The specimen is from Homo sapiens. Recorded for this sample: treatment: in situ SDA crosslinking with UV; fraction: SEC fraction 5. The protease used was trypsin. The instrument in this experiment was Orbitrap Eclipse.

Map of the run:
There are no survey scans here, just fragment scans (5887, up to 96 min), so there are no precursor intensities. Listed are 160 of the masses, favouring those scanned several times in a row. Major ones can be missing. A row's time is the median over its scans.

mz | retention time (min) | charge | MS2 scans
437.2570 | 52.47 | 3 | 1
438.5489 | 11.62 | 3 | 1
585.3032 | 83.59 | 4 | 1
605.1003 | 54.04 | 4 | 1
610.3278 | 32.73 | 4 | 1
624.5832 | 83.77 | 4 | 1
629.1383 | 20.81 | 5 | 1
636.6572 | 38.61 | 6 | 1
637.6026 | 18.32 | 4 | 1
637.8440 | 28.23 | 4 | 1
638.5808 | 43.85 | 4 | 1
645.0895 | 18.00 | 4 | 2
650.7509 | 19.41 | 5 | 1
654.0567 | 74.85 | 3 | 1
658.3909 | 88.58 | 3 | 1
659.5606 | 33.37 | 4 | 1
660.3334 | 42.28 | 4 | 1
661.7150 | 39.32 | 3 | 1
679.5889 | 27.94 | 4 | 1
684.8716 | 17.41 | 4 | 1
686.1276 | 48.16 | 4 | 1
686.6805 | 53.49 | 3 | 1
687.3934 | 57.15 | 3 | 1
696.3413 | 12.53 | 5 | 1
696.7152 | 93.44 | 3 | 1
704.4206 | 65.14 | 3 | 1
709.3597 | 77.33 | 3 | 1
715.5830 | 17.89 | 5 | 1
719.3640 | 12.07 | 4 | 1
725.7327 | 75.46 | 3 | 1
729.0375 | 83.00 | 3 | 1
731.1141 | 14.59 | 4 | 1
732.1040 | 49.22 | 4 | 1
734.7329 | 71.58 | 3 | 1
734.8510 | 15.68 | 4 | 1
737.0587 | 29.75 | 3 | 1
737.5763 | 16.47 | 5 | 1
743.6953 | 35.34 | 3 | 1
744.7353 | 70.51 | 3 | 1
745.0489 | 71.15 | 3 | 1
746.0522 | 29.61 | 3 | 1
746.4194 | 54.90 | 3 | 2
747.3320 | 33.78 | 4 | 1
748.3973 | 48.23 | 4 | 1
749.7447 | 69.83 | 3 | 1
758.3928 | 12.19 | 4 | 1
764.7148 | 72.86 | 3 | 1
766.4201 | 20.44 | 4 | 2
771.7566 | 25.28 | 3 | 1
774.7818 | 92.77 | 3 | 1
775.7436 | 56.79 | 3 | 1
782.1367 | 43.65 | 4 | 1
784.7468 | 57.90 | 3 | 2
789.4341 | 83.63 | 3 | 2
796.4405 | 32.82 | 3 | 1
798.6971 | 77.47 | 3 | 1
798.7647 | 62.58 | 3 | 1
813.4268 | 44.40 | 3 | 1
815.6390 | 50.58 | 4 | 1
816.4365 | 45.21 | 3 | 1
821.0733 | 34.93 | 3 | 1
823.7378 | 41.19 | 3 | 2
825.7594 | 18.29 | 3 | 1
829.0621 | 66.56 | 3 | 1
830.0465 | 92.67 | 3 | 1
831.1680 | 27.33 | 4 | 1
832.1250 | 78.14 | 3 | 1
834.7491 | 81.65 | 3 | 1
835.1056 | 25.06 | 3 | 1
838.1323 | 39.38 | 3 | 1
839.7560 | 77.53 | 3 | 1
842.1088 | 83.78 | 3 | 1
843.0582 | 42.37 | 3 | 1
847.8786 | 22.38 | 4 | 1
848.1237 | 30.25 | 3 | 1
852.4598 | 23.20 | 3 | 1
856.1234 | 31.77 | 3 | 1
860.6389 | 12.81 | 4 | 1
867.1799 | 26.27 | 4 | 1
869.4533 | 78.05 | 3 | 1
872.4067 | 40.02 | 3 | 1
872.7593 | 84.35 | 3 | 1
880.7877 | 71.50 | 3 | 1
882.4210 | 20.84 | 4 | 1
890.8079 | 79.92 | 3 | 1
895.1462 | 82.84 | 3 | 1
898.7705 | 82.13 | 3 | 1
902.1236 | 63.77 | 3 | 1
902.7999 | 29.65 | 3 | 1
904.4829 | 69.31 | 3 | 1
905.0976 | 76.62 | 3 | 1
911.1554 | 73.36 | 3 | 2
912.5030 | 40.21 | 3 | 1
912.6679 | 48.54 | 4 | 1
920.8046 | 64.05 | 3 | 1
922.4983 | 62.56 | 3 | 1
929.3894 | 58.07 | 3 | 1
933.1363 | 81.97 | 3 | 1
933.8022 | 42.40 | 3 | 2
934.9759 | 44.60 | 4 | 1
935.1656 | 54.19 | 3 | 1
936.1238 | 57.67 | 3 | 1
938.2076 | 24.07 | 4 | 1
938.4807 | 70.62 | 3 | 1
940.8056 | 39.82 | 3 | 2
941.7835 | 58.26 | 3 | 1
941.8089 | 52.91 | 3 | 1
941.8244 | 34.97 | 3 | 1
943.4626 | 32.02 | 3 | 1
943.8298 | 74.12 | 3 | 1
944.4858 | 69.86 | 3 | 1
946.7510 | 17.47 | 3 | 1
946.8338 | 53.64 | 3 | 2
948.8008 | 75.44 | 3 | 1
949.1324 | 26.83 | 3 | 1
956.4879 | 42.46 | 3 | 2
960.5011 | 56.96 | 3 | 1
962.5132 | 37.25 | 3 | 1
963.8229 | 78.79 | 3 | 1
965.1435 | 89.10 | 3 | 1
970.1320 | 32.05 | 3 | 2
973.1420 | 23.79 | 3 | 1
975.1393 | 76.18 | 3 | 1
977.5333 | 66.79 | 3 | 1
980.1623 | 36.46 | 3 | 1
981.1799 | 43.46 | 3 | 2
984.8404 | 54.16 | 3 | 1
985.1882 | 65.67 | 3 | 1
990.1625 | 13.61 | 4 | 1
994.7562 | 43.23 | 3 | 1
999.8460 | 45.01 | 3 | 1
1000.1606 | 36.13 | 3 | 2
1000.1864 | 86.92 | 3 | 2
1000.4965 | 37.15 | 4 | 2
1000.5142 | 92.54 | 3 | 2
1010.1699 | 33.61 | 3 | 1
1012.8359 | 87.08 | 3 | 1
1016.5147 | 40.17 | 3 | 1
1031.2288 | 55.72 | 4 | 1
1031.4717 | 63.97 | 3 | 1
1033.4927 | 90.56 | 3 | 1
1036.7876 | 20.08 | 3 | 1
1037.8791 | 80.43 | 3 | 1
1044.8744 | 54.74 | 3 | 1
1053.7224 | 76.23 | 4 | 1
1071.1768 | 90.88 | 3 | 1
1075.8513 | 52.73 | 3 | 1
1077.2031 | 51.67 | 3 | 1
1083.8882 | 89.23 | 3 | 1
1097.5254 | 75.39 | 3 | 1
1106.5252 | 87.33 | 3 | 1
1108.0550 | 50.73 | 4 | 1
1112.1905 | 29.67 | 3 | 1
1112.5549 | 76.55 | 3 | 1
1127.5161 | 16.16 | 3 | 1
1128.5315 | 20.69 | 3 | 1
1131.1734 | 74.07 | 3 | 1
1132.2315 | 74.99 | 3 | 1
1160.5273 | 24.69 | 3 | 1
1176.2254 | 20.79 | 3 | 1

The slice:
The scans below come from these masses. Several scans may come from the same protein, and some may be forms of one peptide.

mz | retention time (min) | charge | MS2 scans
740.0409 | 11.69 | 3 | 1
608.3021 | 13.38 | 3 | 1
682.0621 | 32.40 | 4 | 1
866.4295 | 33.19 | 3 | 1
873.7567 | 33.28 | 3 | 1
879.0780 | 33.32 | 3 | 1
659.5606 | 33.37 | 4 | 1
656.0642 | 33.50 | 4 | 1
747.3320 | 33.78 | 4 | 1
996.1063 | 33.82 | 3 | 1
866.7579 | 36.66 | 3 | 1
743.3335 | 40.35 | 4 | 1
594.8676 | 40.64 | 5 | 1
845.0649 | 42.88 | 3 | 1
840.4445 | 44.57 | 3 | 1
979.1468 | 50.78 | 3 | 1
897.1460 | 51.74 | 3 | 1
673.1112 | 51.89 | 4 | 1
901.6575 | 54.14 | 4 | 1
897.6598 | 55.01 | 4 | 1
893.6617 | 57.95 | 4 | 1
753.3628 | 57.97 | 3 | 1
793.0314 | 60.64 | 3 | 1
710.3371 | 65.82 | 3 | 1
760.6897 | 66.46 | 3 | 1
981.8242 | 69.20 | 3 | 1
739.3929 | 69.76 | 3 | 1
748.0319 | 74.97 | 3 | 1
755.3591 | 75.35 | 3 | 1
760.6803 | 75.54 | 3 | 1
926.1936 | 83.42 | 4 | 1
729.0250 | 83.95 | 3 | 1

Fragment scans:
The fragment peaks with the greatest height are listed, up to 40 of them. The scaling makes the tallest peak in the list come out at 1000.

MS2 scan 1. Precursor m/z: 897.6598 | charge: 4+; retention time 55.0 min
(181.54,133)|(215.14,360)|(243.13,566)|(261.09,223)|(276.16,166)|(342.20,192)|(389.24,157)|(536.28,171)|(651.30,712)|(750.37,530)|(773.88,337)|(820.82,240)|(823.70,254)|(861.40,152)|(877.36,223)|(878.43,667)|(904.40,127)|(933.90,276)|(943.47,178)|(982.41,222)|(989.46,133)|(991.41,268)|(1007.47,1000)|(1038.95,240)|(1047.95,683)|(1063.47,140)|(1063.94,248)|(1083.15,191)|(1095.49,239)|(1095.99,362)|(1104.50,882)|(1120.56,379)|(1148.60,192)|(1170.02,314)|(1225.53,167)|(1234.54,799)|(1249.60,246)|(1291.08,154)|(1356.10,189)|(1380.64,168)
Candidate sequences: {"EIVPYNMAHNAEHEAC(cam)DLLMEIEQVDM(ox)LEK": "99%"}
From: 26S proteasome non-ATPase regulatory subunit 2 (PSMD2, Q13200)
Marked peaks:
215.14	a2
243.13	b2
261.09	int(ME)
276.16	y2
342.20	b3
389.24	y3
536.28	y4
651.30	y5
750.37	y6
861.40	y7-NH3
878.43	y7
933.90	b16++
943.47	y8-CH4SO
982.41	b17-H2O++
989.46	y8-H2O
991.41	b17++
1007.47	y8
1038.95	b18-H2O++
1047.95	b18++
1095.49	b19-H2O++
1095.99	b19-NH3++
1104.50	b19++
1120.56	y9
1170.02	b20++
1225.53	b21-H2O++
1234.54	b21++
1249.60	y10
1291.08	b22++
1380.64	y11

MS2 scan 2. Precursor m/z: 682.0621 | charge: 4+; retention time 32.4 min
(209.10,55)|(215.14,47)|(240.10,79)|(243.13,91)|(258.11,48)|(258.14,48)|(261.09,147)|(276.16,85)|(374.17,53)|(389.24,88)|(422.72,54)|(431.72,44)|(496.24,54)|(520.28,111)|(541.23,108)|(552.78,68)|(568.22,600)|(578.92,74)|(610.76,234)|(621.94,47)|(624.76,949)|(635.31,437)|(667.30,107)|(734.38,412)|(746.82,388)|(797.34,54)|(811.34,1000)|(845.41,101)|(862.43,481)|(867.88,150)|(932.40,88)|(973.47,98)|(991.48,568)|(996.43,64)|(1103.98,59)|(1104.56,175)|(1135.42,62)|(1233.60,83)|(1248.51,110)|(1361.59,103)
Candidate sequences: {"AHNAEHEAC(cam)DLLMEIEQVDMLEK": "99%"}
From: 26S proteasome non-ATPase regulatory subunit 2 (PSMD2, Q13200)
Marked peaks:
209.10	b2
215.14	int(EI-CO)
240.10	int(EQ-H2O)
243.13	int(EI)
258.11	int(EQ)
258.14	y2-H2O
261.09	int(ME)
276.16	y2
374.17	int(LME)
389.24	y3
422.72	y7-H2O++
431.72	y7++
496.24	y8++
520.28	y4
541.23	b14+++
552.78	y9++
568.22	b10++
578.92	b15+++
621.94	b16+++
624.76	b11++
635.31	y5
734.38	y6
746.82	b13++
811.34	b14++
845.41	y7-NH3
862.43	y7
867.88	b15++
932.40	b16++
973.47	y8-H2O
991.48	y8
996.43	b17++
1104.56	y9
1135.42	b10
1233.60	y10
1248.51	b11
1361.59	b12

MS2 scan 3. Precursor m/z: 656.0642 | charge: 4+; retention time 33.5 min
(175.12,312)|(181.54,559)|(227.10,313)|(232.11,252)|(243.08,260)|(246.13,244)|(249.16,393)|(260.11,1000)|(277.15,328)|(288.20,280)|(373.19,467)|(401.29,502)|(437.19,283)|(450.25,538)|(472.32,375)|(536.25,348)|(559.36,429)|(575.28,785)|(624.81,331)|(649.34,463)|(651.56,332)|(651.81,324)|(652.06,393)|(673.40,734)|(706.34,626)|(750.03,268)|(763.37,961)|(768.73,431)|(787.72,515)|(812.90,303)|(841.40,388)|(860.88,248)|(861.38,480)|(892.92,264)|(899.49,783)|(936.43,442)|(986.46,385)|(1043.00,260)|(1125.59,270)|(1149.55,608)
Candidate sequences: {"VC(cam)LYLTSC(cam)VNYVPEPENSALLR plus an aluminium ion in place of three protons (+23.958 Da), site not determined": "90%"}
From: 26S proteasome non-ATPase regulatory subunit 2 (PSMD2, Q13200)
Marked peaks:
175.12	y1
227.10	int(PE)
232.11	a2
249.16	int(LY-CO)
260.11	b2
277.15	int(LY)
288.20	y2
373.19	b3
401.29	y3
437.19	int(C(cam)LY)
450.25	y8++
472.32	y4
536.25	b4
559.36	y5
575.28	y10++
624.81	y11++
649.34	b5
651.56	parent-H2O++++
651.81	parent-NH3++++
652.06	parent-NH3++++ isotope
673.40	y6
706.34	y12++
763.37	y13++
812.90	y14++
892.92	y15++
899.49	y8
936.43	y16++
1149.55	y10

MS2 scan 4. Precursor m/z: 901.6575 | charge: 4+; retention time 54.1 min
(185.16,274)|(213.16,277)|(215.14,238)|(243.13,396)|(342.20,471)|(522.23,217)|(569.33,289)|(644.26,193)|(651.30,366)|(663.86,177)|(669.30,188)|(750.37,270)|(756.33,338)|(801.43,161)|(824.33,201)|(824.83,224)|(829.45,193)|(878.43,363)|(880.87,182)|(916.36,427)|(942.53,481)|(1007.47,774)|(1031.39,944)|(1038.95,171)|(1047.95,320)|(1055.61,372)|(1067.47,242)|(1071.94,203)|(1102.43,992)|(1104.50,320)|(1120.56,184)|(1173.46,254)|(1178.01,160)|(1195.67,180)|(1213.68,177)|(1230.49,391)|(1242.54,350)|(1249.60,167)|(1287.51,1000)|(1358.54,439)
Against scan 1, the neutral mass is about 15.99 Da heavier. Shared peaks include that scan's b18++, b19++, y5, y6, y7, y8, y9 and y10. Shifted by that mass, divided by the ion's charge: that scan's b20++ to 1178.01, b21++ to 1242.54.
Candidate sequences: {"EIVPYNMAHNAEHEAC(cam)DLLM(ox)EIEQVDM(ox)LEK": "90%"}
From: 26S proteasome non-ATPase regulatory subunit 2 (PSMD2, Q13200)
Marked peaks:
215.14	a2
243.13	b2
342.20	b3
651.30	y5
750.37	y6
878.43	y7
1007.47	y8
1038.95	b18-H2O++
1047.95	b18++
1104.50	b19++
1120.56	y9
1178.01	b20++
1242.54	b21++
1249.60	y10

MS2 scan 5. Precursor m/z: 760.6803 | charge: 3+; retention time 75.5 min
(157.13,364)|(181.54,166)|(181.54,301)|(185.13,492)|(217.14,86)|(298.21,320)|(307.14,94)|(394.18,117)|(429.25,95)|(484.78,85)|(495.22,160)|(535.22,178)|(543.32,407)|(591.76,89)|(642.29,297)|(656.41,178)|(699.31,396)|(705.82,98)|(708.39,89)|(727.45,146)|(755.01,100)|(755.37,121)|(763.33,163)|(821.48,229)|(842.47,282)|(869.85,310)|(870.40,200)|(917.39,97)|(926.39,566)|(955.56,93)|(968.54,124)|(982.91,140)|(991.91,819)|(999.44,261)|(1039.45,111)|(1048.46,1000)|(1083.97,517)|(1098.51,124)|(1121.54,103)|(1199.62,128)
Candidate sequences: {"LALMLNDMELVEDIFTSC(cam)K with a calcium ion in place of two protons (+37.947 Da) (unlocalised)": "90%"}
From: 26S proteasome non-ATPase regulatory subunit 2 (PSMD2, Q13200)
Marked peaks:
157.13	a2
185.13	b2
298.21	b3
307.14	y2
394.18	y3
429.25	b4
495.22	y4
642.29	y5
699.31	y17+++
755.01	parent-NH3+++
755.37	y6
869.85	y14++
870.40	y7
917.39	y15-H2O++
926.39	y15++
982.91	y16-H2O++
991.91	y16++
999.44	y8
1039.45	y17-H2O++
1048.46	y17++
1083.97	y18++
1098.51	y9

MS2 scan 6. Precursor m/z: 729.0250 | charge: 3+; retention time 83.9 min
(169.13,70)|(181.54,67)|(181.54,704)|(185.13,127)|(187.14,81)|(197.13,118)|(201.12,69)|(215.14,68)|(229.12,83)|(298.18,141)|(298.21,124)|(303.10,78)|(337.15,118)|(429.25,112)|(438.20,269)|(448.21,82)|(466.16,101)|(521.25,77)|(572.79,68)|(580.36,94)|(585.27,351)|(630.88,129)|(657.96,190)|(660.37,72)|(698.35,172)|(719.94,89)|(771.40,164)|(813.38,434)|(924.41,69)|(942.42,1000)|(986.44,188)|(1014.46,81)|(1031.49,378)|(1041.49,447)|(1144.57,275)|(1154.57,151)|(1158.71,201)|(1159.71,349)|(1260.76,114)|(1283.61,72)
Relative to scan 5, this peptide measures about 94.97 Da lighter. The peaks in common include scan 5's b2, b3 and b4.
Candidate sequences: {"LALMLNDMELVEDIFTSCK": "99%"}
From: 26S proteasome non-ATPase regulatory subunit 2 (PSMD2, Q13200)
Marked peaks:
185.13	b2
201.12	int(VE-CO)
229.12	int(VE)
298.21	b3
337.15	y3
429.25	b4
438.20	y4
521.25	y9++
585.27	y5
698.35	y6
771.40	b7
813.38	y7
924.41	y8-H2O
942.42	y8
1014.46	b9-NH3
1031.49	b9
1041.49	y9
1144.57	b10
1154.57	y10
1283.61	y11

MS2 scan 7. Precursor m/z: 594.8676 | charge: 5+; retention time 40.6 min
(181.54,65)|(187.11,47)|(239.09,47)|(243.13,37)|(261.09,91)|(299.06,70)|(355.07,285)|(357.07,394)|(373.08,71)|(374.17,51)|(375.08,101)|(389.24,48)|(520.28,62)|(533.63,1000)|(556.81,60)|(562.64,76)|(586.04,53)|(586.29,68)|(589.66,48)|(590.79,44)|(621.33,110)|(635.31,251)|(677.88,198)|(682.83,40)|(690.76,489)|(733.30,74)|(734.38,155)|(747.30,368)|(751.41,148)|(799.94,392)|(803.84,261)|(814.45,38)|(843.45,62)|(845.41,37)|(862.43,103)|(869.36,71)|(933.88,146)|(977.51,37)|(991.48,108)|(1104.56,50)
Against scan 2, the neutral mass is about 245.08 Da heavier. The peaks in common include that scan's y3, y4, y5, y6, y7, y8 and y9. Moved by the same mass, divided by the ion's charge: scan 2's b10++ to 690.76 (b12++ here), b11++ to 747.30 (b13++ here), b13++ to 869.36 (b15++ here), b14++ to 933.88 (b16++ here).
Candidate sequences: {"NMAHNAEHEAC(cam)DLLMEIEQVDMLEK": "90%"}
From: 26S proteasome non-ATPase regulatory subunit 2 (PSMD2, Q13200)
Marked peaks:
374.17	int(LME)
389.24	y3
520.28	y4
635.31	y5
682.83	y11++
690.76	b12++
734.38	y6
747.30	b13++
803.84	b14++
845.41	y7-NH3
862.43	y7
869.36	b15++
933.88	b16++
991.48	y8
1104.56	y9

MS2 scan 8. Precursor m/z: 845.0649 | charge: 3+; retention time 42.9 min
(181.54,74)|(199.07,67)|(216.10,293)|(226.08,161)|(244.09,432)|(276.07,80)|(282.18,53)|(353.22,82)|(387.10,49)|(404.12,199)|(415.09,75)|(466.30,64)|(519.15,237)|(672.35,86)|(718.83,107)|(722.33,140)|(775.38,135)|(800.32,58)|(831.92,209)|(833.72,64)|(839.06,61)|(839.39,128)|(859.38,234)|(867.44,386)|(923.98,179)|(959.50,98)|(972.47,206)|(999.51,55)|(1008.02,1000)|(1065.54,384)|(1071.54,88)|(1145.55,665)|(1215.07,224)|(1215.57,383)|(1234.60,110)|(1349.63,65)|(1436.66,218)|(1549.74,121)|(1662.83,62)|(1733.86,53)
Candidate sequences: {"NEC(cam)DPALALLSDYVLHNSNTMR": "99%"}
From: 26S proteasome non-ATPase regulatory subunit 2 (PSMD2, Q13200)
Marked peaks:
216.10	a2
226.08	b2-H2O
244.09	b2
276.07	int(C(cam)D)
282.18	int(PAL)
353.22	int(PALA)
387.10	b3-NH3
404.12	b3
466.30	int(PALAL)
519.15	b4
718.83	y12++
722.33	y6
775.38	y13++
800.32	b7
831.92	y14++
839.06	parent-H2O+++
839.39	parent-NH3+++
859.38	y7
867.44	y15++
923.98	y16++
959.50	y17++
972.47	y8
999.51	y18-NH3++
1008.02	y18++
1065.54	y19++
1071.54	y9
1145.55	y20++
1234.60	y10
1349.63	y11
1436.66	y12
1549.74	y13
1662.83	y14
1733.86	y15

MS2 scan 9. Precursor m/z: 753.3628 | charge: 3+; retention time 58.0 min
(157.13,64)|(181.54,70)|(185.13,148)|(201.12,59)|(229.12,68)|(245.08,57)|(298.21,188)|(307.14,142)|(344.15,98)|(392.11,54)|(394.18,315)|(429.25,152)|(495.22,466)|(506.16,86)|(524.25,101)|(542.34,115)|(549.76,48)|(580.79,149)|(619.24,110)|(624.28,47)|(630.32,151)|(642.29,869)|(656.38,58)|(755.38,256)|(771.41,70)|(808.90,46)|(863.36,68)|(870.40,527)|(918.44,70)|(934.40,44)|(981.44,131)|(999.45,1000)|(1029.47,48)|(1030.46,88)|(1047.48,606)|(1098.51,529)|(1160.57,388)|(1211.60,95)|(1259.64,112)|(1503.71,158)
Relative to scan 6, this peptide measures about 73.01 Da heavier. Shared peaks include that scan's b2, b3, b4 and b7.
Candidate sequences: {"LALMLNDM(ox)ELVEDIFTSC(cam)K": "99%"}
From: 26S proteasome non-ATPase regulatory subunit 2 (PSMD2, Q13200)
Marked peaks:
157.13	a2
185.13	b2
201.12	int(VE-CO)
229.12	int(VE)
245.08	int(ED)
298.21	b3
307.14	y2
344.15	int(VED)
392.11	int(DM(ox)E)
394.18	y3
429.25	b4
495.22	y4
506.16	int(NDM(ox)E)
542.34	b5
549.76	y9++
624.28	y5-H2O
642.29	y5
656.38	b6
755.38	y6
771.41	b7
870.40	y7
918.44	b8
981.44	y8-H2O
999.45	y8
1029.47	b9-H2O
1030.46	b9-NH3
1047.48	b9
1098.51	y9
1160.57	b10
1211.60	y10
1259.64	b11
1503.71	b13

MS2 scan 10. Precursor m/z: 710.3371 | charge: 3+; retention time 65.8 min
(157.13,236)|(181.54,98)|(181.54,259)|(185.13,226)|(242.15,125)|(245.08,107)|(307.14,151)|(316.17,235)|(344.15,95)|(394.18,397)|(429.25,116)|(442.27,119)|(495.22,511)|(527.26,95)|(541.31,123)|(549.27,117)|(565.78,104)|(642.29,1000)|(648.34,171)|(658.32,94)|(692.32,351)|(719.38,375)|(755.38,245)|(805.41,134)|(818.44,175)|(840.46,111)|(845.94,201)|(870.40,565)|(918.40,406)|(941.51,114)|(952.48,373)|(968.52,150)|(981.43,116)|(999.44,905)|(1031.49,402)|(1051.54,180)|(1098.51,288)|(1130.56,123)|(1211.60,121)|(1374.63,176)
Against scan 9, this peptide measures about 129.08 Da lighter. Recurring here: that scan's y3, y4, y5, y6, y7, y8, y9 and y10. Shifted by that mass: scan 9's b9 to 918.40 (b8 here), b10 to 1031.49 (b9 here), b11 to 1130.56 (b10 here), b13 to 1374.63 (b12 here).
Candidate sequences: {"ALMLNDMELVEDIFTSC(cam)K": "99%"}
From: 26S proteasome non-ATPase regulatory subunit 2 (PSMD2, Q13200)
Marked peaks:
157.13	a2
185.13	b2
245.08	int(ED)
307.14	y2
316.17	b3
344.15	int(VED)
394.18	y3
429.25	b4
495.22	y4
642.29	y5
658.32	b6
755.38	y6
870.40	y7
918.40	b8
981.43	y8-H2O
999.44	y8
1031.49	b9
1098.51	y9
1130.56	b10
1211.60	y10
1374.63	b12

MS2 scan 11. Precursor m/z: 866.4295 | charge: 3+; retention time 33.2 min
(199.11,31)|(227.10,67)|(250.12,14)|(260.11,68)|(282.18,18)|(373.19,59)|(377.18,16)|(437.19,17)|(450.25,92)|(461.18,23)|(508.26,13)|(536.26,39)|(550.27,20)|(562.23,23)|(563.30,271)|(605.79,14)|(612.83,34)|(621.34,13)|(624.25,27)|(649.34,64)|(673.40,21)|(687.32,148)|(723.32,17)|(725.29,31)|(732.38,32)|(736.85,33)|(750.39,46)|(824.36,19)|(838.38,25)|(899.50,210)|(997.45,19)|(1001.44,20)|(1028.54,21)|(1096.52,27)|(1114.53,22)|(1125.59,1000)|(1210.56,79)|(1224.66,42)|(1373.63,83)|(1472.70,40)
Against scan 3, the neutral mass is about 23.96 Da lighter. Shared peaks include scan 3's b2, b3, b4, b5, y6, y8 and y8++. Moved by the same mass, divided by the ion's charge: that scan's y10 to 1125.59, y10++ to 563.30, y11++ to 612.83.
Candidate sequences: {"VC(cam)LYLTSC(cam)VNYVPEPENSALLR": "99%"}
From: 26S proteasome non-ATPase regulatory subunit 2 (PSMD2, Q13200)
Marked peaks:
199.11	int(PE-CO)
227.10	int(PE)
260.11	b2
373.19	b3
377.18	int(VNY)
437.19	int(C(cam)LY)
450.25	y8++
461.18	int(SC(cam)VN)
508.26	a4
536.26	b4
550.27	int(C(cam)LYL)
563.30	y10++
612.83	y11++
621.34	a5
649.34	b5
673.40	y6
732.38	b6-H2O
750.39	b6
899.50	y8
997.45	b8
1028.54	y9
1096.52	b9
1125.59	y10
1210.56	b10
1224.66	y11
1373.63	b11
1472.70	b12

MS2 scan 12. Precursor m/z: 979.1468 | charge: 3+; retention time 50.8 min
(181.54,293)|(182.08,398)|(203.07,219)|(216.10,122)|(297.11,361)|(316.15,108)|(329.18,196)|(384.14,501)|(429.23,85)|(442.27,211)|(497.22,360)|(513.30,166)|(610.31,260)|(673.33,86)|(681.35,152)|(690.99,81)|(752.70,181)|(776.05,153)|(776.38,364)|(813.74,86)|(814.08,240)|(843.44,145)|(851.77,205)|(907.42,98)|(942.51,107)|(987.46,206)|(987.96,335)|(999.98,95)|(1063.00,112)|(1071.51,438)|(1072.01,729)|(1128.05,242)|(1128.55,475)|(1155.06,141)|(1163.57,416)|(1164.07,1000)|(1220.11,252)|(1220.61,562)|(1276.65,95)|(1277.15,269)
Candidate sequences: {"SGALLAC(cam)GIVNSGVRNEC(cam)DPALALLSDY": "99%"}
From: 26S proteasome non-ATPase regulatory subunit 2 (PSMD2, Q13200)
Marked peaks:
182.08	y1
203.07	int(SD)
216.10	b3
297.11	y2
316.15	int(LSD)
329.18	b4
384.14	y3
429.23	int(LLSD)
442.27	b5
497.22	y4
513.30	b6
610.31	y5
673.33	b7
681.35	y6
843.44	b9
942.51	b10
987.46	b19++
987.96	b19++ isotope
1063.00	b21-NH3++
1071.51	b21++
1072.01	b21++ isotope
1128.05	b22++
1128.55	b22++ isotope
1155.06	b23-NH3++
1163.57	b23++
1164.07	b23++ isotope
1220.11	b24++
1220.61	b24++ isotope
1276.65	b25++
1277.15	b25++ isotope

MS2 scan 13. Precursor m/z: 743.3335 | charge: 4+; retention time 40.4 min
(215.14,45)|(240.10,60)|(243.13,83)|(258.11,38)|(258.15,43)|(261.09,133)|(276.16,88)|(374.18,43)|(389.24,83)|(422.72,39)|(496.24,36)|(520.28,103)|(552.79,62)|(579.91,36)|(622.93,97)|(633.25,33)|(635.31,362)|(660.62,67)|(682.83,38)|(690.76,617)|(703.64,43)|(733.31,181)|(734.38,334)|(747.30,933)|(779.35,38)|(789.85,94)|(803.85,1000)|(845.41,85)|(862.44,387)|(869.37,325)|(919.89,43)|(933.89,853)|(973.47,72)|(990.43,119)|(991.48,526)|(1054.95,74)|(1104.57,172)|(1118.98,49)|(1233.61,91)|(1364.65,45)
The same neutral mass as scan 7, in a different charge state and at about the same time. Recurring here: scan 7's y3, y4, y5, y6, y7, y8, y9 and y11++.
Candidate sequences: {"NMAHNAEHEAC(cam)DLLMEIEQVDMLEK": "99%"}
From: 26S proteasome non-ATPase regulatory subunit 2 (PSMD2, Q13200)
Marked peaks:
215.14	int(EI-CO)
240.10	int(EQ-H2O)
243.13	int(EI)
258.11	int(EQ)
258.15	y2-H2O
261.09	int(ME)
276.16	y2
374.18	int(LME)
389.24	y3
422.72	y7-H2O++
496.24	y8++
520.28	y4
552.79	y9++
579.91	b15+++
622.93	b16+++
633.25	b11++
635.31	y5
660.62	b17+++
682.83	y11++
690.76	b12++
703.64	b18+++
734.38	y6
747.30	b13++
779.35	b20+++
803.85	b14++
845.41	y7-NH3
862.44	y7
869.37	b15++
933.89	b16++
973.47	y8-H2O
990.43	b17++
991.48	y8
1054.95	b18++
1104.57	y9
1118.98	b19++
1233.61	y10
1364.65	y11

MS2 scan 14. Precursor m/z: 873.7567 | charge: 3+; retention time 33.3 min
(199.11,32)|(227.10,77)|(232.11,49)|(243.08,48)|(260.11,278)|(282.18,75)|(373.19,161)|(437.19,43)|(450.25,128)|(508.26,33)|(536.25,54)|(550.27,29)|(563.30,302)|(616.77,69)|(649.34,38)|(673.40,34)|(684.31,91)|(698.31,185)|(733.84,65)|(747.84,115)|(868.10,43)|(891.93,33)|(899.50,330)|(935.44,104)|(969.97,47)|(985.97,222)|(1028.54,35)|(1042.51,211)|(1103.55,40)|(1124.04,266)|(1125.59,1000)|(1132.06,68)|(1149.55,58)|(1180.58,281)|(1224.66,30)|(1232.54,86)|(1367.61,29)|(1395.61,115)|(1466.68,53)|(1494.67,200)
Candidate sequences: not identified

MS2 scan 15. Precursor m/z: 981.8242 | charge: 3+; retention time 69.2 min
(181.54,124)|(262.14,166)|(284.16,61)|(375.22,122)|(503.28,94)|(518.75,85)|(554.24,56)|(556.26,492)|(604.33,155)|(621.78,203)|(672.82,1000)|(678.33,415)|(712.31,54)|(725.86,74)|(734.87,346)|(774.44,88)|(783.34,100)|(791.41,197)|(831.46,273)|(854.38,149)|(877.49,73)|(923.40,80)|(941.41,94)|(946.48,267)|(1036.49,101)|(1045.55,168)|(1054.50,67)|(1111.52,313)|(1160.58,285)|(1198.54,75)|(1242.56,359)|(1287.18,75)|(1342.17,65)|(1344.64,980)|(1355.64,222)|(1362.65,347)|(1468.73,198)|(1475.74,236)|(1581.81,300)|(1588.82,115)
Candidate sequences: {"DHGMLSAAASLGMILLW(ox)DVDGGLTQIDK": "99%"}
From: 26S proteasome non-ATPase regulatory subunit 2 (PSMD2, Q13200)
Marked peaks:
262.14	y2
375.22	y3
503.28	y4
518.75	b11-H2O++
554.24	b5
556.26	b12++
604.33	y5
621.78	b13++
672.82	y12-H2O++
678.33	b14++
712.31	b7
725.86	b15-H2O++
734.87	b15++
774.44	y7
783.34	b8
791.41	b16++
831.46	y8
854.38	b9
923.40	b10-H2O
941.41	b10
946.48	y9
1036.49	b11-H2O
1045.55	y10
1054.50	b11
1111.52	b12
1160.58	y11
1242.56	b13
1344.64	y12-H2O
1355.64	b14
1362.65	y12
1468.73	b15
1475.74	y13
1581.81	b16
1588.82	y14

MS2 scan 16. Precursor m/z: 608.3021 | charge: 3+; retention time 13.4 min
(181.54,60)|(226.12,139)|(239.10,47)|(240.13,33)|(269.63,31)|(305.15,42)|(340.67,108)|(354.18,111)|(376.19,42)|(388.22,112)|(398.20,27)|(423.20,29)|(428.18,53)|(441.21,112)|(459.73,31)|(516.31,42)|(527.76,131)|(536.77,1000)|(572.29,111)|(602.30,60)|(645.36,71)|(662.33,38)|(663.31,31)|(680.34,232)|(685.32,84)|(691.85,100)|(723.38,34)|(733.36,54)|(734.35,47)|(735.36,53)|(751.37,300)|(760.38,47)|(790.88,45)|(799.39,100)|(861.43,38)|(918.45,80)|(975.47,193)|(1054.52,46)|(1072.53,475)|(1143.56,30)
Candidate sequences: {"PQQSPAAAPGGTDEKPSGK": "99%"}
From: 26S proteasome non-ATPase regulatory subunit 2 (PSMD2, Q13200)
Marked peaks:
226.12	b2
240.13	int(PAA)
354.18	b3
388.22	y4
423.20	b4-H2O
428.18	int(PGGTD)
441.21	b4
459.73	y9++
516.31	y5
527.76	y11-H2O++
536.77	y11++
572.29	y12++
602.30	parent-H2O+++
645.36	y6
662.33	b7-H2O
663.31	b7-NH3
680.34	b7
691.85	y15++
723.38	a8
733.36	b8-H2O
734.35	b8-NH3
735.36	y16++
751.37	b8
760.38	y7
790.88	y17-NH3++
799.39	y17++
861.43	y8
918.45	y9
975.47	y10
1054.52	y11-H2O
1072.53	y11
1143.56	y12

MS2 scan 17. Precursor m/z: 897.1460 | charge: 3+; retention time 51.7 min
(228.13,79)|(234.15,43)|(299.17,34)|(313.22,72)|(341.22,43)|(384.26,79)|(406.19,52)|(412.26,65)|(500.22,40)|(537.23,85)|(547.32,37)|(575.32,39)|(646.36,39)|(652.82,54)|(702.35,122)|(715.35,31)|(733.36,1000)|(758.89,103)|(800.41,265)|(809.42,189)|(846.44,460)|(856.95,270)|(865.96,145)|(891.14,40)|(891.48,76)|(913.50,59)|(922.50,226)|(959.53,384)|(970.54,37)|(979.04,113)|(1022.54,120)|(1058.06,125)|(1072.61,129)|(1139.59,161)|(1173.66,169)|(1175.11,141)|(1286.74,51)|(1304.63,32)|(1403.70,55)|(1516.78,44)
Candidate sequences: {"GLGLAYAGSNREDVLTLLLPVMGDSK": "99%"}
From: 26S proteasome non-ATPase regulatory subunit 2 (PSMD2, Q13200)
Marked peaks:
228.13	b3
234.15	y2
313.22	a4
341.22	b4
384.26	a5
406.19	y4
412.26	b5
500.22	int(PVMGD)
537.23	y5
547.32	a6
575.32	b6
646.36	b7
652.82	b13++
702.35	b14++
715.35	y7-H2O
733.36	y7
758.89	b15++
800.41	b16-H2O++
809.42	b16++
846.44	y8
856.95	b17-H2O++
865.96	b17++
891.14	parent-H2O+++
891.48	parent-NH3+++
913.50	b18-H2O++
922.50	b18++
959.53	y9
970.54	b19-NH3++
979.04	b19++
1022.54	y19++
1058.06	y20++
1072.61	y10
1139.59	y21++
1173.66	y11
1175.11	y22++
1286.74	y12
1304.63	b13
1403.70	b14
1516.78	b15

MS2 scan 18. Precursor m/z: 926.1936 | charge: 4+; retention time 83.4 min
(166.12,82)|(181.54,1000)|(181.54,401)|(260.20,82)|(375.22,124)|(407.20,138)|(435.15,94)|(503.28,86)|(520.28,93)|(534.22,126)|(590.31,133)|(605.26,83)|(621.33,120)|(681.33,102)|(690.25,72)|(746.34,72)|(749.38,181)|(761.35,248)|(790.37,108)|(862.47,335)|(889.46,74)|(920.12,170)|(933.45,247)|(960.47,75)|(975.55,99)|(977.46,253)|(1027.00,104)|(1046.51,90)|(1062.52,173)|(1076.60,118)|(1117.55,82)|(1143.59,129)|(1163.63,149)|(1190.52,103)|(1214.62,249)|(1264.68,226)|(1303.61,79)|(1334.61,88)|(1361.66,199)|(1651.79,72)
Candidate sequences: {"SSMEVAGVTALAC(cam)GMIAVGSC(cam)NGDVTSTILQTIMEK": "99%"}
From: 26S proteasome non-ATPase regulatory subunit 2 (PSMD2, Q13200)
Marked peaks:
407.20	y3
435.15	b4
520.28	y4
534.22	b5
605.26	b6
621.33	y5
749.38	y6
761.35	b8
862.47	y7
975.55	y8
977.46	y18++
1027.00	y19++
1046.51	b11
1062.52	y20++
1076.60	y9
1117.55	b12
1163.63	y10
1264.68	y11
1334.61	b14

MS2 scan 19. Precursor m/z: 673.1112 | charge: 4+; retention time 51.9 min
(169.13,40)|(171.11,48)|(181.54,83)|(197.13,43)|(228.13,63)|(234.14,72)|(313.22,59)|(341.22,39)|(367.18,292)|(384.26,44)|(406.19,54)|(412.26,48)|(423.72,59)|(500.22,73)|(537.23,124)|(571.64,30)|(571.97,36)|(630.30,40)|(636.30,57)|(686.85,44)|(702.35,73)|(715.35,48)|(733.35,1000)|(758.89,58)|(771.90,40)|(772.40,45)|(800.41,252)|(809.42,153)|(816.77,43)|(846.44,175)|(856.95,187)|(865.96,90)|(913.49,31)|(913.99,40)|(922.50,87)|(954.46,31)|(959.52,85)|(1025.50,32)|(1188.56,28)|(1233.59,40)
Same neutral mass as scan 17, at another charge and at about the same time. Shared peaks include that scan's b17++, b18++, y2, y4, y5, y7, y8 and y9.
Candidate sequences: {"GLGLAYAGSNREDVLTLLLPVMGDSK": "99%"}
From: 26S proteasome non-ATPase regulatory subunit 2 (PSMD2, Q13200)
Marked peaks:
169.13	int(PV-CO)
171.11	b2
197.13	int(PV)
228.13	b3
234.14	y2
313.22	a4
341.22	b4
367.18	y7++
384.26	a5
406.19	y4
412.26	b5
423.72	y8++
500.22	int(PVMGD)
537.23	y5
636.30	y6
702.35	b14++
733.35	y7
758.89	b15++
772.40	b9-H2O
800.41	b16-H2O++
809.42	b16++
846.44	y8
856.95	b17-H2O++
865.96	b17++
913.49	b18-H2O++
913.99	b18-NH3++
922.50	b18++
959.52	y9

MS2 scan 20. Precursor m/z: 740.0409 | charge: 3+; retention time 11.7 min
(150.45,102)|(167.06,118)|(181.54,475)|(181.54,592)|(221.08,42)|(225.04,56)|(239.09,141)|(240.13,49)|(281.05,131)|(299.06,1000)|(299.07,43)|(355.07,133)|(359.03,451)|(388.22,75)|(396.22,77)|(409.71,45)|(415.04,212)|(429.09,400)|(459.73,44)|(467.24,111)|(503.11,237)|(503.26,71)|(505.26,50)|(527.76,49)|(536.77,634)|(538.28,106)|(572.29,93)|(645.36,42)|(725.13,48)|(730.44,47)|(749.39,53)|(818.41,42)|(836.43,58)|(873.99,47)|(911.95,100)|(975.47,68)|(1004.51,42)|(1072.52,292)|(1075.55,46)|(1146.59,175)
Relative to scan 16, the neutral mass is about 395.22 Da heavier. The peaks in common include that scan's y4, y6, y9++, y10, y11, y11++ and y12++. Moved by the same mass: scan 16's b3 to 749.39 (b7 here), b4 to 836.43 (b8 here), b7 to 1075.55 (b11 here), b8 to 1146.59 (b12 here).
Candidate sequences: {"APVQPQQSPAAAPGGTDEKPSGK": "90%"}
From: 26S proteasome non-ATPase regulatory subunit 2 (PSMD2, Q13200)
Marked peaks:
240.13	int(PAA)
388.22	y4
396.22	b4
459.73	y9++
527.76	y11-H2O++
536.77	y11++
572.29	y12++
645.36	y6
749.39	b7
818.41	b8-H2O
836.43	b8
911.95	y19++
975.47	y10
1004.51	b10
1072.52	y11
1075.55	b11
1146.59	b12

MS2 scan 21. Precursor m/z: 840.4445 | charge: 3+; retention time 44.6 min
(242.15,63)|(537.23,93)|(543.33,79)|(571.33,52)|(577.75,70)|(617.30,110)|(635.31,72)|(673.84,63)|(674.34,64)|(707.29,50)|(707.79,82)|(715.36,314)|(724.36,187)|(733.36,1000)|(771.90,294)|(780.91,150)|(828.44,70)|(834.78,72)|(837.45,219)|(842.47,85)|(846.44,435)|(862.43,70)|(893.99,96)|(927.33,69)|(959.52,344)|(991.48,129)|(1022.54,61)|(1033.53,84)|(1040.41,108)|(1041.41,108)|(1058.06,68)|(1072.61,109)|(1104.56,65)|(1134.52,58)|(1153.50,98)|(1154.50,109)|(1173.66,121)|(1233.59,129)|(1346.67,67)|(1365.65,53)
Against scan 19, this peptide measures about 170.10 Da lighter. Recurring here: that scan's y5, y7, y8 and y9. Moved by the same mass, divided by the ion's charge: that scan's b5 to 242.15 (b3 here), b14++ to 617.30 (b12++ here), b15++ to 673.84 (b13++ here), b16++ to 724.36 (b14++ here), b17++ to 780.91 (b15++ here).
Candidate sequences: {"GLAYAGSNREDVLTLLLPVMGDSK": "90%"}
From: 26S proteasome non-ATPase regulatory subunit 2 (PSMD2, Q13200)
Marked peaks:
242.15	b3
537.23	y5
617.30	b12++
673.84	b13++
674.34	b13++ isotope
724.36	b14++
733.36	y7
771.90	b15-H2O++
780.91	b15++
834.78	parent-NH3+++
837.45	b16++
846.44	y8
893.99	b17++
959.52	y9
1022.54	y19++
1058.06	y20++
1072.61	y10
1134.52	b11
1173.66	y11
1233.59	b12
1346.67	b13

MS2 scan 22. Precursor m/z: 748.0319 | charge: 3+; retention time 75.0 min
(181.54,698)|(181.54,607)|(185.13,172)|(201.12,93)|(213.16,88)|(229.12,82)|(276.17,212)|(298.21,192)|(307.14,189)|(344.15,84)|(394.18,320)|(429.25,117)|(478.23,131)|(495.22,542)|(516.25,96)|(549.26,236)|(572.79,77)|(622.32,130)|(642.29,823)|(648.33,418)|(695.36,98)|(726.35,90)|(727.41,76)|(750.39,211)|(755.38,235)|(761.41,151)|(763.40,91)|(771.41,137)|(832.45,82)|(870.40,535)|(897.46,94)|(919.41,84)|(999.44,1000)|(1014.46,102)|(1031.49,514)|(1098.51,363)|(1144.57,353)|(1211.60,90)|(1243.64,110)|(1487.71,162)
Compared with scan 6, the neutral mass is about 57.02 Da heavier. The peaks in common include that scan's b2, b3, b4, b7, b9 and b10. Moved by the same mass: that scan's y3 to 394.18, y4 to 495.22, y5 to 642.29, y6 to 755.38, y7 to 870.40.
Candidate sequences: {"LALMLNDMELVEDIFTSC(cam)K": "99%"}
From: 26S proteasome non-ATPase regulatory subunit 2 (PSMD2, Q13200)
Marked peaks:
185.13	b2
201.12	int(VE-CO)
213.16	int(LV)
229.12	int(VE)
298.21	b3
307.14	y2
344.15	int(VED)
394.18	y3
429.25	b4
495.22	y4
642.29	y5
755.38	y6
771.41	b7
870.40	y7
999.44	y8
1014.46	b9-NH3
1031.49	b9
1098.51	y9
1144.57	b10
1211.60	y10
1243.64	b11
1487.71	b13

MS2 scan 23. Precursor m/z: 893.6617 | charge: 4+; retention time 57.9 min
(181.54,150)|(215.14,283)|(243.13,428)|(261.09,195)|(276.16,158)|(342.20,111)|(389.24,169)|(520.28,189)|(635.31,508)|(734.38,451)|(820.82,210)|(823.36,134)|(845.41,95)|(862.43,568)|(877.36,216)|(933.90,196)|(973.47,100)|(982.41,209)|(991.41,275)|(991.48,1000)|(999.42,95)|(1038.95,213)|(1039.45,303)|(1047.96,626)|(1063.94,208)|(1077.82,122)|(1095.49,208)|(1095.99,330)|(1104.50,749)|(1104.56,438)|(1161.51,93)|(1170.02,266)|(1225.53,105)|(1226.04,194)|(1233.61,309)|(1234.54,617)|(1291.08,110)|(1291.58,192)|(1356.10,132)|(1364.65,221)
Relative to scan 1, the neutral mass is about 15.99 Da lighter. Shared peaks include that scan's b17++, b18++, b19++, b20++, b21++, b22++, y2 and y3. Shifted by that mass: that scan's y4 to 520.28, y5 to 635.31, y6 to 734.38, y7 to 862.43, y8 to 991.48.
Candidate sequences: {"EIVPYNMAHNAEHEAC(cam)DLLMEIEQVDMLEK": "98%"}
From: 26S proteasome non-ATPase regulatory subunit 2 (PSMD2, Q13200)
Marked peaks:
215.14	a2
243.13	b2
261.09	int(ME)
276.16	y2
342.20	b3
389.24	y3
520.28	y4
635.31	y5
734.38	y6
823.36	b21+++
845.41	y7-NH3
862.43	y7
933.90	b16++
973.47	y8-H2O
982.41	b17-H2O++
991.41	b17++
991.48	y8
1038.95	b18-H2O++
1039.45	b18-NH3++
1047.96	b18++
1095.49	b19-H2O++
1095.99	b19-NH3++
1104.50	b19++
1104.56	y9
1161.51	b20-NH3++
1170.02	b20++
1225.53	b21-H2O++
1226.04	b21-NH3++
1233.61	y10
1234.54	b21++
1291.08	b22++
1291.58	b22++ isotope
1364.65	y11

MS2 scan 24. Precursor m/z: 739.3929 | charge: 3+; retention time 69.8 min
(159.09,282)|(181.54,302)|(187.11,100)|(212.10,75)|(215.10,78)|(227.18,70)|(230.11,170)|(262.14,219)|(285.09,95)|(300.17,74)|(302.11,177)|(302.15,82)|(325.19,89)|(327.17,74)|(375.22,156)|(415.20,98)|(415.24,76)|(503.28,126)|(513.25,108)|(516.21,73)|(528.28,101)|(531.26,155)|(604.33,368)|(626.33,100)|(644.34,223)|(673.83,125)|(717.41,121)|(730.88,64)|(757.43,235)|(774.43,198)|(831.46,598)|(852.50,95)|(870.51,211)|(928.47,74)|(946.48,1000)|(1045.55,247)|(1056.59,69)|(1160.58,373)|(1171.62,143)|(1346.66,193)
Against scan 15, this peptide measures about 727.29 Da lighter. The peaks in common include scan 15's y3, y4, y5, y7, y8, y9, y10 and y11.
Candidate sequences: {"AASLGMILLWDVDGGLTQIDK": "99%"}
From: 26S proteasome non-ATPase regulatory subunit 2 (PSMD2, Q13200)
Marked peaks:
159.09	imm(W)
187.11	int(DV-CO)
212.10	b3-H2O
215.10	int(DV)
227.18	int(IL)
230.11	b3
262.14	y2
300.17	int(LW)
302.11	int(WD)
302.15	int(LGM)
325.19	b4-H2O
375.22	y3
415.20	int(LWD)
415.24	int(LGMI)
503.28	y4
513.25	b6-H2O
516.21	int(WDVD)
528.28	int(LLWD)
531.26	b6
604.33	y5
626.33	b7-H2O
644.34	b7
673.83	y12++
717.41	y6
757.43	b8
774.43	y7
831.46	y8
852.50	b9-H2O
870.51	b9
928.47	y9-H2O
946.48	y9
1045.55	y10
1056.59	b10
1160.58	y11
1171.62	b11
1346.66	y12

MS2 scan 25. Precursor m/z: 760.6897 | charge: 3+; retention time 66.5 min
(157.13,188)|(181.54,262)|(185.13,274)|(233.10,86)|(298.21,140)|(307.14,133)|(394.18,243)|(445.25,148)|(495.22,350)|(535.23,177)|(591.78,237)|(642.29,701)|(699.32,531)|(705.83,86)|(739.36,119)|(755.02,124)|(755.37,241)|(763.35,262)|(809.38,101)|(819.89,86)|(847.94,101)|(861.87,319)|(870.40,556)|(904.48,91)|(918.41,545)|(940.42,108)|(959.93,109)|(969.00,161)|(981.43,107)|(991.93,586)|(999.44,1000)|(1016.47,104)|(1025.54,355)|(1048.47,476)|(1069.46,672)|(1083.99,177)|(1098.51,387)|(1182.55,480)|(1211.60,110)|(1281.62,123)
Against scan 9, the neutral mass is about 21.98 Da heavier. Shared peaks include that scan's y3, y4, y5, y6, y7, y8, y9 and y10. Moved by the same mass: that scan's b8 to 940.42, b9 to 1069.46, b10 to 1182.55, b11 to 1281.62.
Candidate sequences: {"LALM(ox)LNDMELVEDIFTSC(cam)K and a sodium ion in place of a proton (+21.982 Da), position not fixed by the fragments": "90%"}
From: 26S proteasome non-ATPase regulatory subunit 2 (PSMD2, Q13200)
Marked peaks:
157.13	a2
185.13	b2
298.21	b3
307.14	y2
394.18	y3
445.25	b4
495.22	y4
642.29	y5
699.32	y17+++
739.36	parent-CH4SO+++
755.02	parent-NH3+++
755.37	y6
809.38	b7
861.87	y14++
870.40	y7
918.41	y15++
940.42	b8
959.93	y16-CH4SO++
981.43	y8-H2O
991.93	y16++
999.44	y8
1016.47	y17-CH4SO++
1048.47	y17++
1069.46	b9
1083.99	y18++
1098.51	y9
1182.55	b10
1211.60	y10
1281.62	b11

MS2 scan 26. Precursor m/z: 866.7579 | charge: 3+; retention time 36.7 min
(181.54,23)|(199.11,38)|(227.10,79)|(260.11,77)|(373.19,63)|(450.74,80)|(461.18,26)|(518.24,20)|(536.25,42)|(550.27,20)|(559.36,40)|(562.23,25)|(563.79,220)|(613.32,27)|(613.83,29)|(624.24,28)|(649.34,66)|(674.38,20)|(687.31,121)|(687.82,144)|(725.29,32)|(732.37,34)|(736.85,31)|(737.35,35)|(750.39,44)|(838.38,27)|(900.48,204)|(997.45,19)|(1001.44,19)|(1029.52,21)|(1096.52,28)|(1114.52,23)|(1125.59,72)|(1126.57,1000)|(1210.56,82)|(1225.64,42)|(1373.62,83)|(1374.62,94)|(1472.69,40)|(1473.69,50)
Relative to scan 11, this peptide measures about 0.99 Da heavier. The peaks in common include that scan's b4, b5, b6, b8, b9, b10, b11 and b12. Shifted by that mass, divided by the ion's charge: scan 11's y6 to 674.38, y8 to 900.48, y8++ to 450.74, y9 to 1029.52, y10 to 1126.57.
Candidate sequences: {"VC(cam)LYLTSC(cam)VNYVPEPEN(deam)SALLR": "99%"}
From: 26S proteasome non-ATPase regulatory subunit 2 (PSMD2, Q13200)
Marked peaks:
199.11	int(PE-CO)
227.10	int(PE)
260.11	b2
373.19	b3
450.74	y8++
461.18	int(SC(cam)VN)
518.24	b4-H2O
536.25	b4
550.27	int(C(cam)LYL)
559.36	y5
563.79	y10++
613.32	y11++
613.83	y11++ isotope
649.34	b5
674.38	y6
732.37	b6-H2O
750.39	b6
900.48	y8
997.45	b8
1029.52	y9
1096.52	b9
1126.57	y10
1210.56	b10
1225.64	y11
1373.62	b11
1374.62	b11 isotope
1472.69	b12
1473.69	b12 isotope

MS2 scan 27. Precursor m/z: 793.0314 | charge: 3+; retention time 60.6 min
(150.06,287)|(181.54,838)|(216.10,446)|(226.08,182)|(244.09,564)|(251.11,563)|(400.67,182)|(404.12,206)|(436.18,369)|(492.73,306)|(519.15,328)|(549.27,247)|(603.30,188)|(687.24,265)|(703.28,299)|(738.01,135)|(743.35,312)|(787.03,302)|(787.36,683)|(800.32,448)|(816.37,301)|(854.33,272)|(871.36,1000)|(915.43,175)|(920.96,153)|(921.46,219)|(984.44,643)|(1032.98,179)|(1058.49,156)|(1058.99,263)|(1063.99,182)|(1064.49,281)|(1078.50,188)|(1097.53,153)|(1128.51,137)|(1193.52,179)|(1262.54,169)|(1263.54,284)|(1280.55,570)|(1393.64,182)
Compared with scan 8, the neutral mass is about 156.10 Da lighter. Shared peaks include that scan's b2, b3, b4 and b7. Shifted by that mass: scan 8's y7 to 703.28 (y6 here), y8 to 816.37 (y7 here), y9 to 915.43 (y8 here), y10 to 1078.50 (y9 here), y11 to 1193.52 (y10 here).
Candidate sequences: {"NEC(cam)DPALALLSDYVLHNSNTM": "99%"}
From: 26S proteasome non-ATPase regulatory subunit 2 (PSMD2, Q13200)
Marked peaks:
150.06	y1
216.10	a2
226.08	b2-H2O
244.09	b2
251.11	y2
404.12	b3
519.15	b4
687.24	b6
703.28	y6
787.03	parent-H2O+++
787.36	parent-NH3+++
800.32	b7
816.37	y7
854.33	b8-NH3
871.36	b8
915.43	y8
920.96	y17-H2O++
921.46	y17-NH3++
984.44	b9
1058.49	y19-H2O++
1058.99	y19-NH3++
1063.99	b19++
1064.49	b19++ isotope
1078.50	y9
1097.53	b10
1193.52	y10
1262.54	y11-H2O
1263.54	y11-NH3
1280.55	y11
1393.64	y12

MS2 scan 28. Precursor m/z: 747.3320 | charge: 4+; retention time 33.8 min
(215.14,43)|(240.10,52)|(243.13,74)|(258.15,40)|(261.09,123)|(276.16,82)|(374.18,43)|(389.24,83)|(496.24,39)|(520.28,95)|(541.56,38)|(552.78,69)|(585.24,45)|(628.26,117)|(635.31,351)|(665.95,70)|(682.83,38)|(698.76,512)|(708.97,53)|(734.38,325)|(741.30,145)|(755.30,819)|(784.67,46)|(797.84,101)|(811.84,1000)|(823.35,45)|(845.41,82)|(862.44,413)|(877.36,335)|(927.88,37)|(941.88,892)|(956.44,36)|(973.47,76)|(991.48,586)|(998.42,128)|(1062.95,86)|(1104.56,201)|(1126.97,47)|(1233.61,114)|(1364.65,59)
Compared with scan 13, the neutral mass is about 15.99 Da heavier. Recurring here: that scan's y7, y8, y8++, y9, y9++, y10, y11 and y11++. Shifted by that mass, divided by the ion's charge: scan 13's b12++ to 698.76, b13++ to 755.30, b14++ to 811.84, b15++ to 877.36, b15+++ to 585.24.
Candidate sequences: {"NM(ox)AHNAEHEAC(cam)DLLMEIEQVDMLEK": "98%"}
From: 26S proteasome non-ATPase regulatory subunit 2 (PSMD2, Q13200)
Marked peaks:
215.14	int(EI-CO)
243.13	int(EI)
258.15	y2-H2O
261.09	int(ME)
276.16	y2
374.18	int(LME)
389.24	y3
496.24	y8++
520.28	y4
541.56	b14+++
552.78	y9++
585.24	b15+++
628.26	b16+++
635.31	y5
665.95	b17+++
682.83	y11++
698.76	b12++
708.97	b18+++
734.38	y6
755.30	b13++
784.67	b20+++
811.84	b14++
845.41	y7-NH3
862.44	y7
877.36	b15++
941.88	b16++
973.47	y8-H2O
991.48	y8
998.42	b17++
1062.95	b18++
1104.56	y9
1126.97	b19++
1233.61	y10
1364.65	y11

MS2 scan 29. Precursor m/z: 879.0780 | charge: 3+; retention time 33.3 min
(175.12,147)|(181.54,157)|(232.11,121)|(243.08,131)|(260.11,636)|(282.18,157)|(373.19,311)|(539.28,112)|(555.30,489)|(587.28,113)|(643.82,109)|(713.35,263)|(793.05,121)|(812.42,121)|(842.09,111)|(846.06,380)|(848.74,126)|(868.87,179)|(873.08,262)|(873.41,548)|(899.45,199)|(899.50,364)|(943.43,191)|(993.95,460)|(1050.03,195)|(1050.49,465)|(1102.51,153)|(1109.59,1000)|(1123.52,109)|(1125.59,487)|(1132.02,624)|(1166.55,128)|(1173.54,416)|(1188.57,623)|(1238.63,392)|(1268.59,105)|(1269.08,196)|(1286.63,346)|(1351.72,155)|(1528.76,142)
Candidate sequences: {"VC(cam)LYLTSC(cam)VNYVPEPENSALLR, carrying a calcium ion in place of two protons (+37.947 Da) at an undetermined site": "40%"}
From: 26S proteasome non-ATPase regulatory subunit 2 (PSMD2, Q13200), if the peptide is right
Marked peaks:
175.12	y1
232.11	a2
260.11	b2
373.19	b3
846.06	y21+++
873.08	parent-H2O+++
873.41	parent-NH3+++
899.50	y8
943.43	y16++
993.95	y17++
1050.49	y18++
1123.52	y19-NH3++
1132.02	y19++
1188.57	y20++
1268.59	y21++
1269.08	y21++ isotope

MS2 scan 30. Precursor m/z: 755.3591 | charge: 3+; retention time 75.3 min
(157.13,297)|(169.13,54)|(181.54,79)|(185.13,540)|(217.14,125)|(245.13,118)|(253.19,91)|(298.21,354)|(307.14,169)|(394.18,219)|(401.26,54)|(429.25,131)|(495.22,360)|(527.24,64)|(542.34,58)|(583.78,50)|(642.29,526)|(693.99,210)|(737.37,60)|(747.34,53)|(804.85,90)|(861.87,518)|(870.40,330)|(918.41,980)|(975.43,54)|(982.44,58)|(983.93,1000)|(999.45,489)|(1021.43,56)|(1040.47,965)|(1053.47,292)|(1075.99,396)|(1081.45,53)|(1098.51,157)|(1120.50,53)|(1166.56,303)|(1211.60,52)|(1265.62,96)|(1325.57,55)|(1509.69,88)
Compared with scan 25, the neutral mass is about 15.99 Da lighter. Recurring here: that scan's y4, y5, y7, y8, y9, y10, y14++ and y15++. Moved by the same mass, divided by the ion's charge: that scan's b4 to 429.25, b9 to 1053.47, b10 to 1166.56, b11 to 1265.62, y16++ to 983.93.
Candidate sequences: {"LALMLNDMELVEDIFTSC(cam)K + a sodium ion in place of a proton (+21.982 Da) (site open)": "90%"}
From: 26S proteasome non-ATPase regulatory subunit 2 (PSMD2, Q13200)
Marked peaks:
157.13	a2
185.13	b2
217.14	int(LM-CO)
245.13	int(LM)
298.21	b3
307.14	y2
394.18	y3
401.26	a4
429.25	b4
495.22	y4
542.34	b5
642.29	y5
693.99	y17+++
737.37	y6-H2O
747.34	y12++
804.85	y13++
861.87	y14++
870.40	y7
918.41	y15++
975.43	y16-NH3++
983.93	y16++
999.45	y8
1040.47	y17++
1053.47	b9
1075.99	y18++
1098.51	y9
1166.56	b10
1211.60	y10
1265.62	b11
1509.69	b13

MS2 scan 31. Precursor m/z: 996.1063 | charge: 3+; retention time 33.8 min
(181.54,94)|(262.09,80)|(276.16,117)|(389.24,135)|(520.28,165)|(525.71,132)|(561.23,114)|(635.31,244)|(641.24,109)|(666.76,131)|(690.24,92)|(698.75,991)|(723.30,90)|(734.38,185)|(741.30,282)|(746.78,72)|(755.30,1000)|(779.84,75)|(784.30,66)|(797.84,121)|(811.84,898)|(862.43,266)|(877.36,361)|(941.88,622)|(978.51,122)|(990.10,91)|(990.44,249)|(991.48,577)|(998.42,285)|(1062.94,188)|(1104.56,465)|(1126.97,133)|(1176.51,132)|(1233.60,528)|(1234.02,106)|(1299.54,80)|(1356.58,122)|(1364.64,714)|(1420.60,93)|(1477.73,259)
Same neutral mass as scan 28, at another charge and at about the same time. Shared peaks include scan 28's y4, y5, y6, y7, y8, y9, y10 and y11.
Candidate sequences: {"NM(ox)AHNAEHEAC(cam)DLLMEIEQVDMLEK": "99%"}
From: 26S proteasome non-ATPase regulatory subunit 2 (PSMD2, Q13200)
Marked peaks:
262.09	b2
276.16	y2
389.24	y3
520.28	y4
525.71	b9++
561.23	b10++
635.31	y5
641.24	b11++
690.24	b12-NH3++
698.75	b12++
734.38	y6
746.78	b13-NH3++
755.30	b13++
784.30	b7
811.84	b14++
862.43	y7
877.36	b15++
941.88	b16++
990.10	parent-H2O+++
990.44	parent-NH3+++
991.48	y8
998.42	b17++
1062.94	b18++
1104.56	y9
1126.97	b19++
1176.51	b20++
1233.60	y10
1234.02	b21++
1299.54	b22++
1364.64	y11
1420.60	b24++
1477.73	y12

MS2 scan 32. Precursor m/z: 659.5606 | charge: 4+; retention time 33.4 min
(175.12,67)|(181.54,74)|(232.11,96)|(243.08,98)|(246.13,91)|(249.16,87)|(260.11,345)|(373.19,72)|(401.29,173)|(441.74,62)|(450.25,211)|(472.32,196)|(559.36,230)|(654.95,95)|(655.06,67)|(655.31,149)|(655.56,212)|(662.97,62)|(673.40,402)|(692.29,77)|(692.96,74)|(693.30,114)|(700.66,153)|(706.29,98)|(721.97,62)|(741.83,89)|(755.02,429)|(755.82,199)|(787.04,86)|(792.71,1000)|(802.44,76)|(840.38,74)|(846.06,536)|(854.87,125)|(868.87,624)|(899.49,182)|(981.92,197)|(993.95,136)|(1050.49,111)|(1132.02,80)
Relative to scan 11, this peptide measures about 37.95 Da heavier. Shared peaks include scan 11's b2, b3, y6, y8 and y8++.
Candidate sequences: {"VC(cam)LYLTSC(cam)VNYVPEPENSALLR + a calcium ion in place of two protons (+37.947 Da) (site open)": "90%"}
From: 26S proteasome non-ATPase regulatory subunit 2 (PSMD2, Q13200)
Marked peaks:
175.12	y1
232.11	a2
260.11	b2
373.19	b3
401.29	y3
441.74	y8-NH3++
450.25	y8++
472.32	y4
559.36	y5
655.06	parent-H2O++++
655.31	parent-NH3++++
655.56	parent-NH3++++ isotope
673.40	y6
802.44	y7
899.49	y8
993.95	y17++
1050.49	y18++
1132.02	y19++

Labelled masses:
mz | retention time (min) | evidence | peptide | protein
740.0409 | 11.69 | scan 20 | APVQPQQSPAAAPGGTDEKPSGK | PSMD2
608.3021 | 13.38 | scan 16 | PQQSPAAAPGGTDEKPSGK | PSMD2
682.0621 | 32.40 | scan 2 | AHNAEHEAC(cam)DLLMEIEQVDMLEK | PSMD2
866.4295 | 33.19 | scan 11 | VC(cam)LYLTSC(cam)VNYVPEPENSALLR | PSMD2
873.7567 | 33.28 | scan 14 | unlabelled | -
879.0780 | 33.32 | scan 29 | VC(cam)LYLTSC(cam)VNYVPEPENSALLR + a calcium ion in place of two protons (+37.947 Da) (site open) (only a guess) | PSMD2, if the peptide is right
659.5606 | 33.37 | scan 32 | VC(cam)LYLTSC(cam)VNYVPEPENSALLR and a calcium ion in place of two protons (+37.947 Da), position not fixed by the fragments | PSMD2
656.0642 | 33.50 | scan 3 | VC(cam)LYLTSC(cam)VNYVPEPENSALLR, carrying an aluminium ion in place of three protons (+23.958 Da) at an undetermined site | PSMD2
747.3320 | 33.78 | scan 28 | NM(ox)AHNAEHEAC(cam)DLLMEIEQVDMLEK | PSMD2
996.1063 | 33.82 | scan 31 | NM(ox)AHNAEHEAC(cam)DLLMEIEQVDMLEK | PSMD2
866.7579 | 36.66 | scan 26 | VC(cam)LYLTSC(cam)VNYVPEPEN(deam)SALLR | PSMD2
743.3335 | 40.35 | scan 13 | NMAHNAEHEAC(cam)DLLMEIEQVDMLEK | PSMD2
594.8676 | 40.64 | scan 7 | NMAHNAEHEAC(cam)DLLMEIEQVDMLEK | PSMD2
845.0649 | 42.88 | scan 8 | NEC(cam)DPALALLSDYVLHNSNTMR | PSMD2
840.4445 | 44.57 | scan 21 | GLAYAGSNREDVLTLLLPVMGDSK | PSMD2
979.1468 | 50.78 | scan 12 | SGALLAC(cam)GIVNSGVRNEC(cam)DPALALLSDY | PSMD2
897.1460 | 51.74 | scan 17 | GLGLAYAGSNREDVLTLLLPVMGDSK | PSMD2
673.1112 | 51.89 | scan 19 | GLGLAYAGSNREDVLTLLLPVMGDSK | PSMD2
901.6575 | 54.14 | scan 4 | EIVPYNMAHNAEHEAC(cam)DLLM(ox)EIEQVDM(ox)LEK | PSMD2
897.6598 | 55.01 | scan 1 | EIVPYNMAHNAEHEAC(cam)DLLMEIEQVDM(ox)LEK | PSMD2
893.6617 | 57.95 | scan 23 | EIVPYNMAHNAEHEAC(cam)DLLMEIEQVDMLEK | PSMD2
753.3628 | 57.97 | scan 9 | LALMLNDM(ox)ELVEDIFTSC(cam)K | PSMD2
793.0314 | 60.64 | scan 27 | NEC(cam)DPALALLSDYVLHNSNTM | PSMD2
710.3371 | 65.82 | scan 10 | ALMLNDMELVEDIFTSC(cam)K | PSMD2
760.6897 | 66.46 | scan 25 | LALM(ox)LNDMELVEDIFTSC(cam)K and a sodium ion in place of a proton (+21.982 Da), position not fixed by the fragments | PSMD2
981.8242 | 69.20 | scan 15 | DHGMLSAAASLGMILLW(ox)DVDGGLTQIDK | PSMD2
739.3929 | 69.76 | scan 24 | AASLGMILLWDVDGGLTQIDK | PSMD2
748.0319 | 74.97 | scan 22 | LALMLNDMELVEDIFTSC(cam)K | PSMD2
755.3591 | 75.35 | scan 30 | LALMLNDMELVEDIFTSC(cam)K and a sodium ion in place of a proton (+21.982 Da), position not fixed by the fragments | PSMD2
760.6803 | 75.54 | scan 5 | LALMLNDMELVEDIFTSC(cam)K + a calcium ion in place of two protons (+37.947 Da) (site open) | PSMD2
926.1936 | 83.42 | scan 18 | SSMEVAGVTALAC(cam)GMIAVGSC(cam)NGDVTSTILQTIMEK | PSMD2
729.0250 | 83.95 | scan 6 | LALMLNDMELVEDIFTSCK | PSMD2

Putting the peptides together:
- Scans 1, 2, 3, 4, 5, 6, 7, 8, 9, 10, 11, 12, 13, 15, 16, 17, 18, 19, 20, 21, 22, 23, 24, 25, 26, 27, 28, 30, 31 and 32: 16 peptides of 26S proteasome non-ATPase regulatory subunit 2 (PSMD2, Q13200). These scans cover residues 9-31, 190-219, 229-250, 268-286, 404-431, 442-478 and 484-545 of its 908 residues. Scan 29 may belong here too.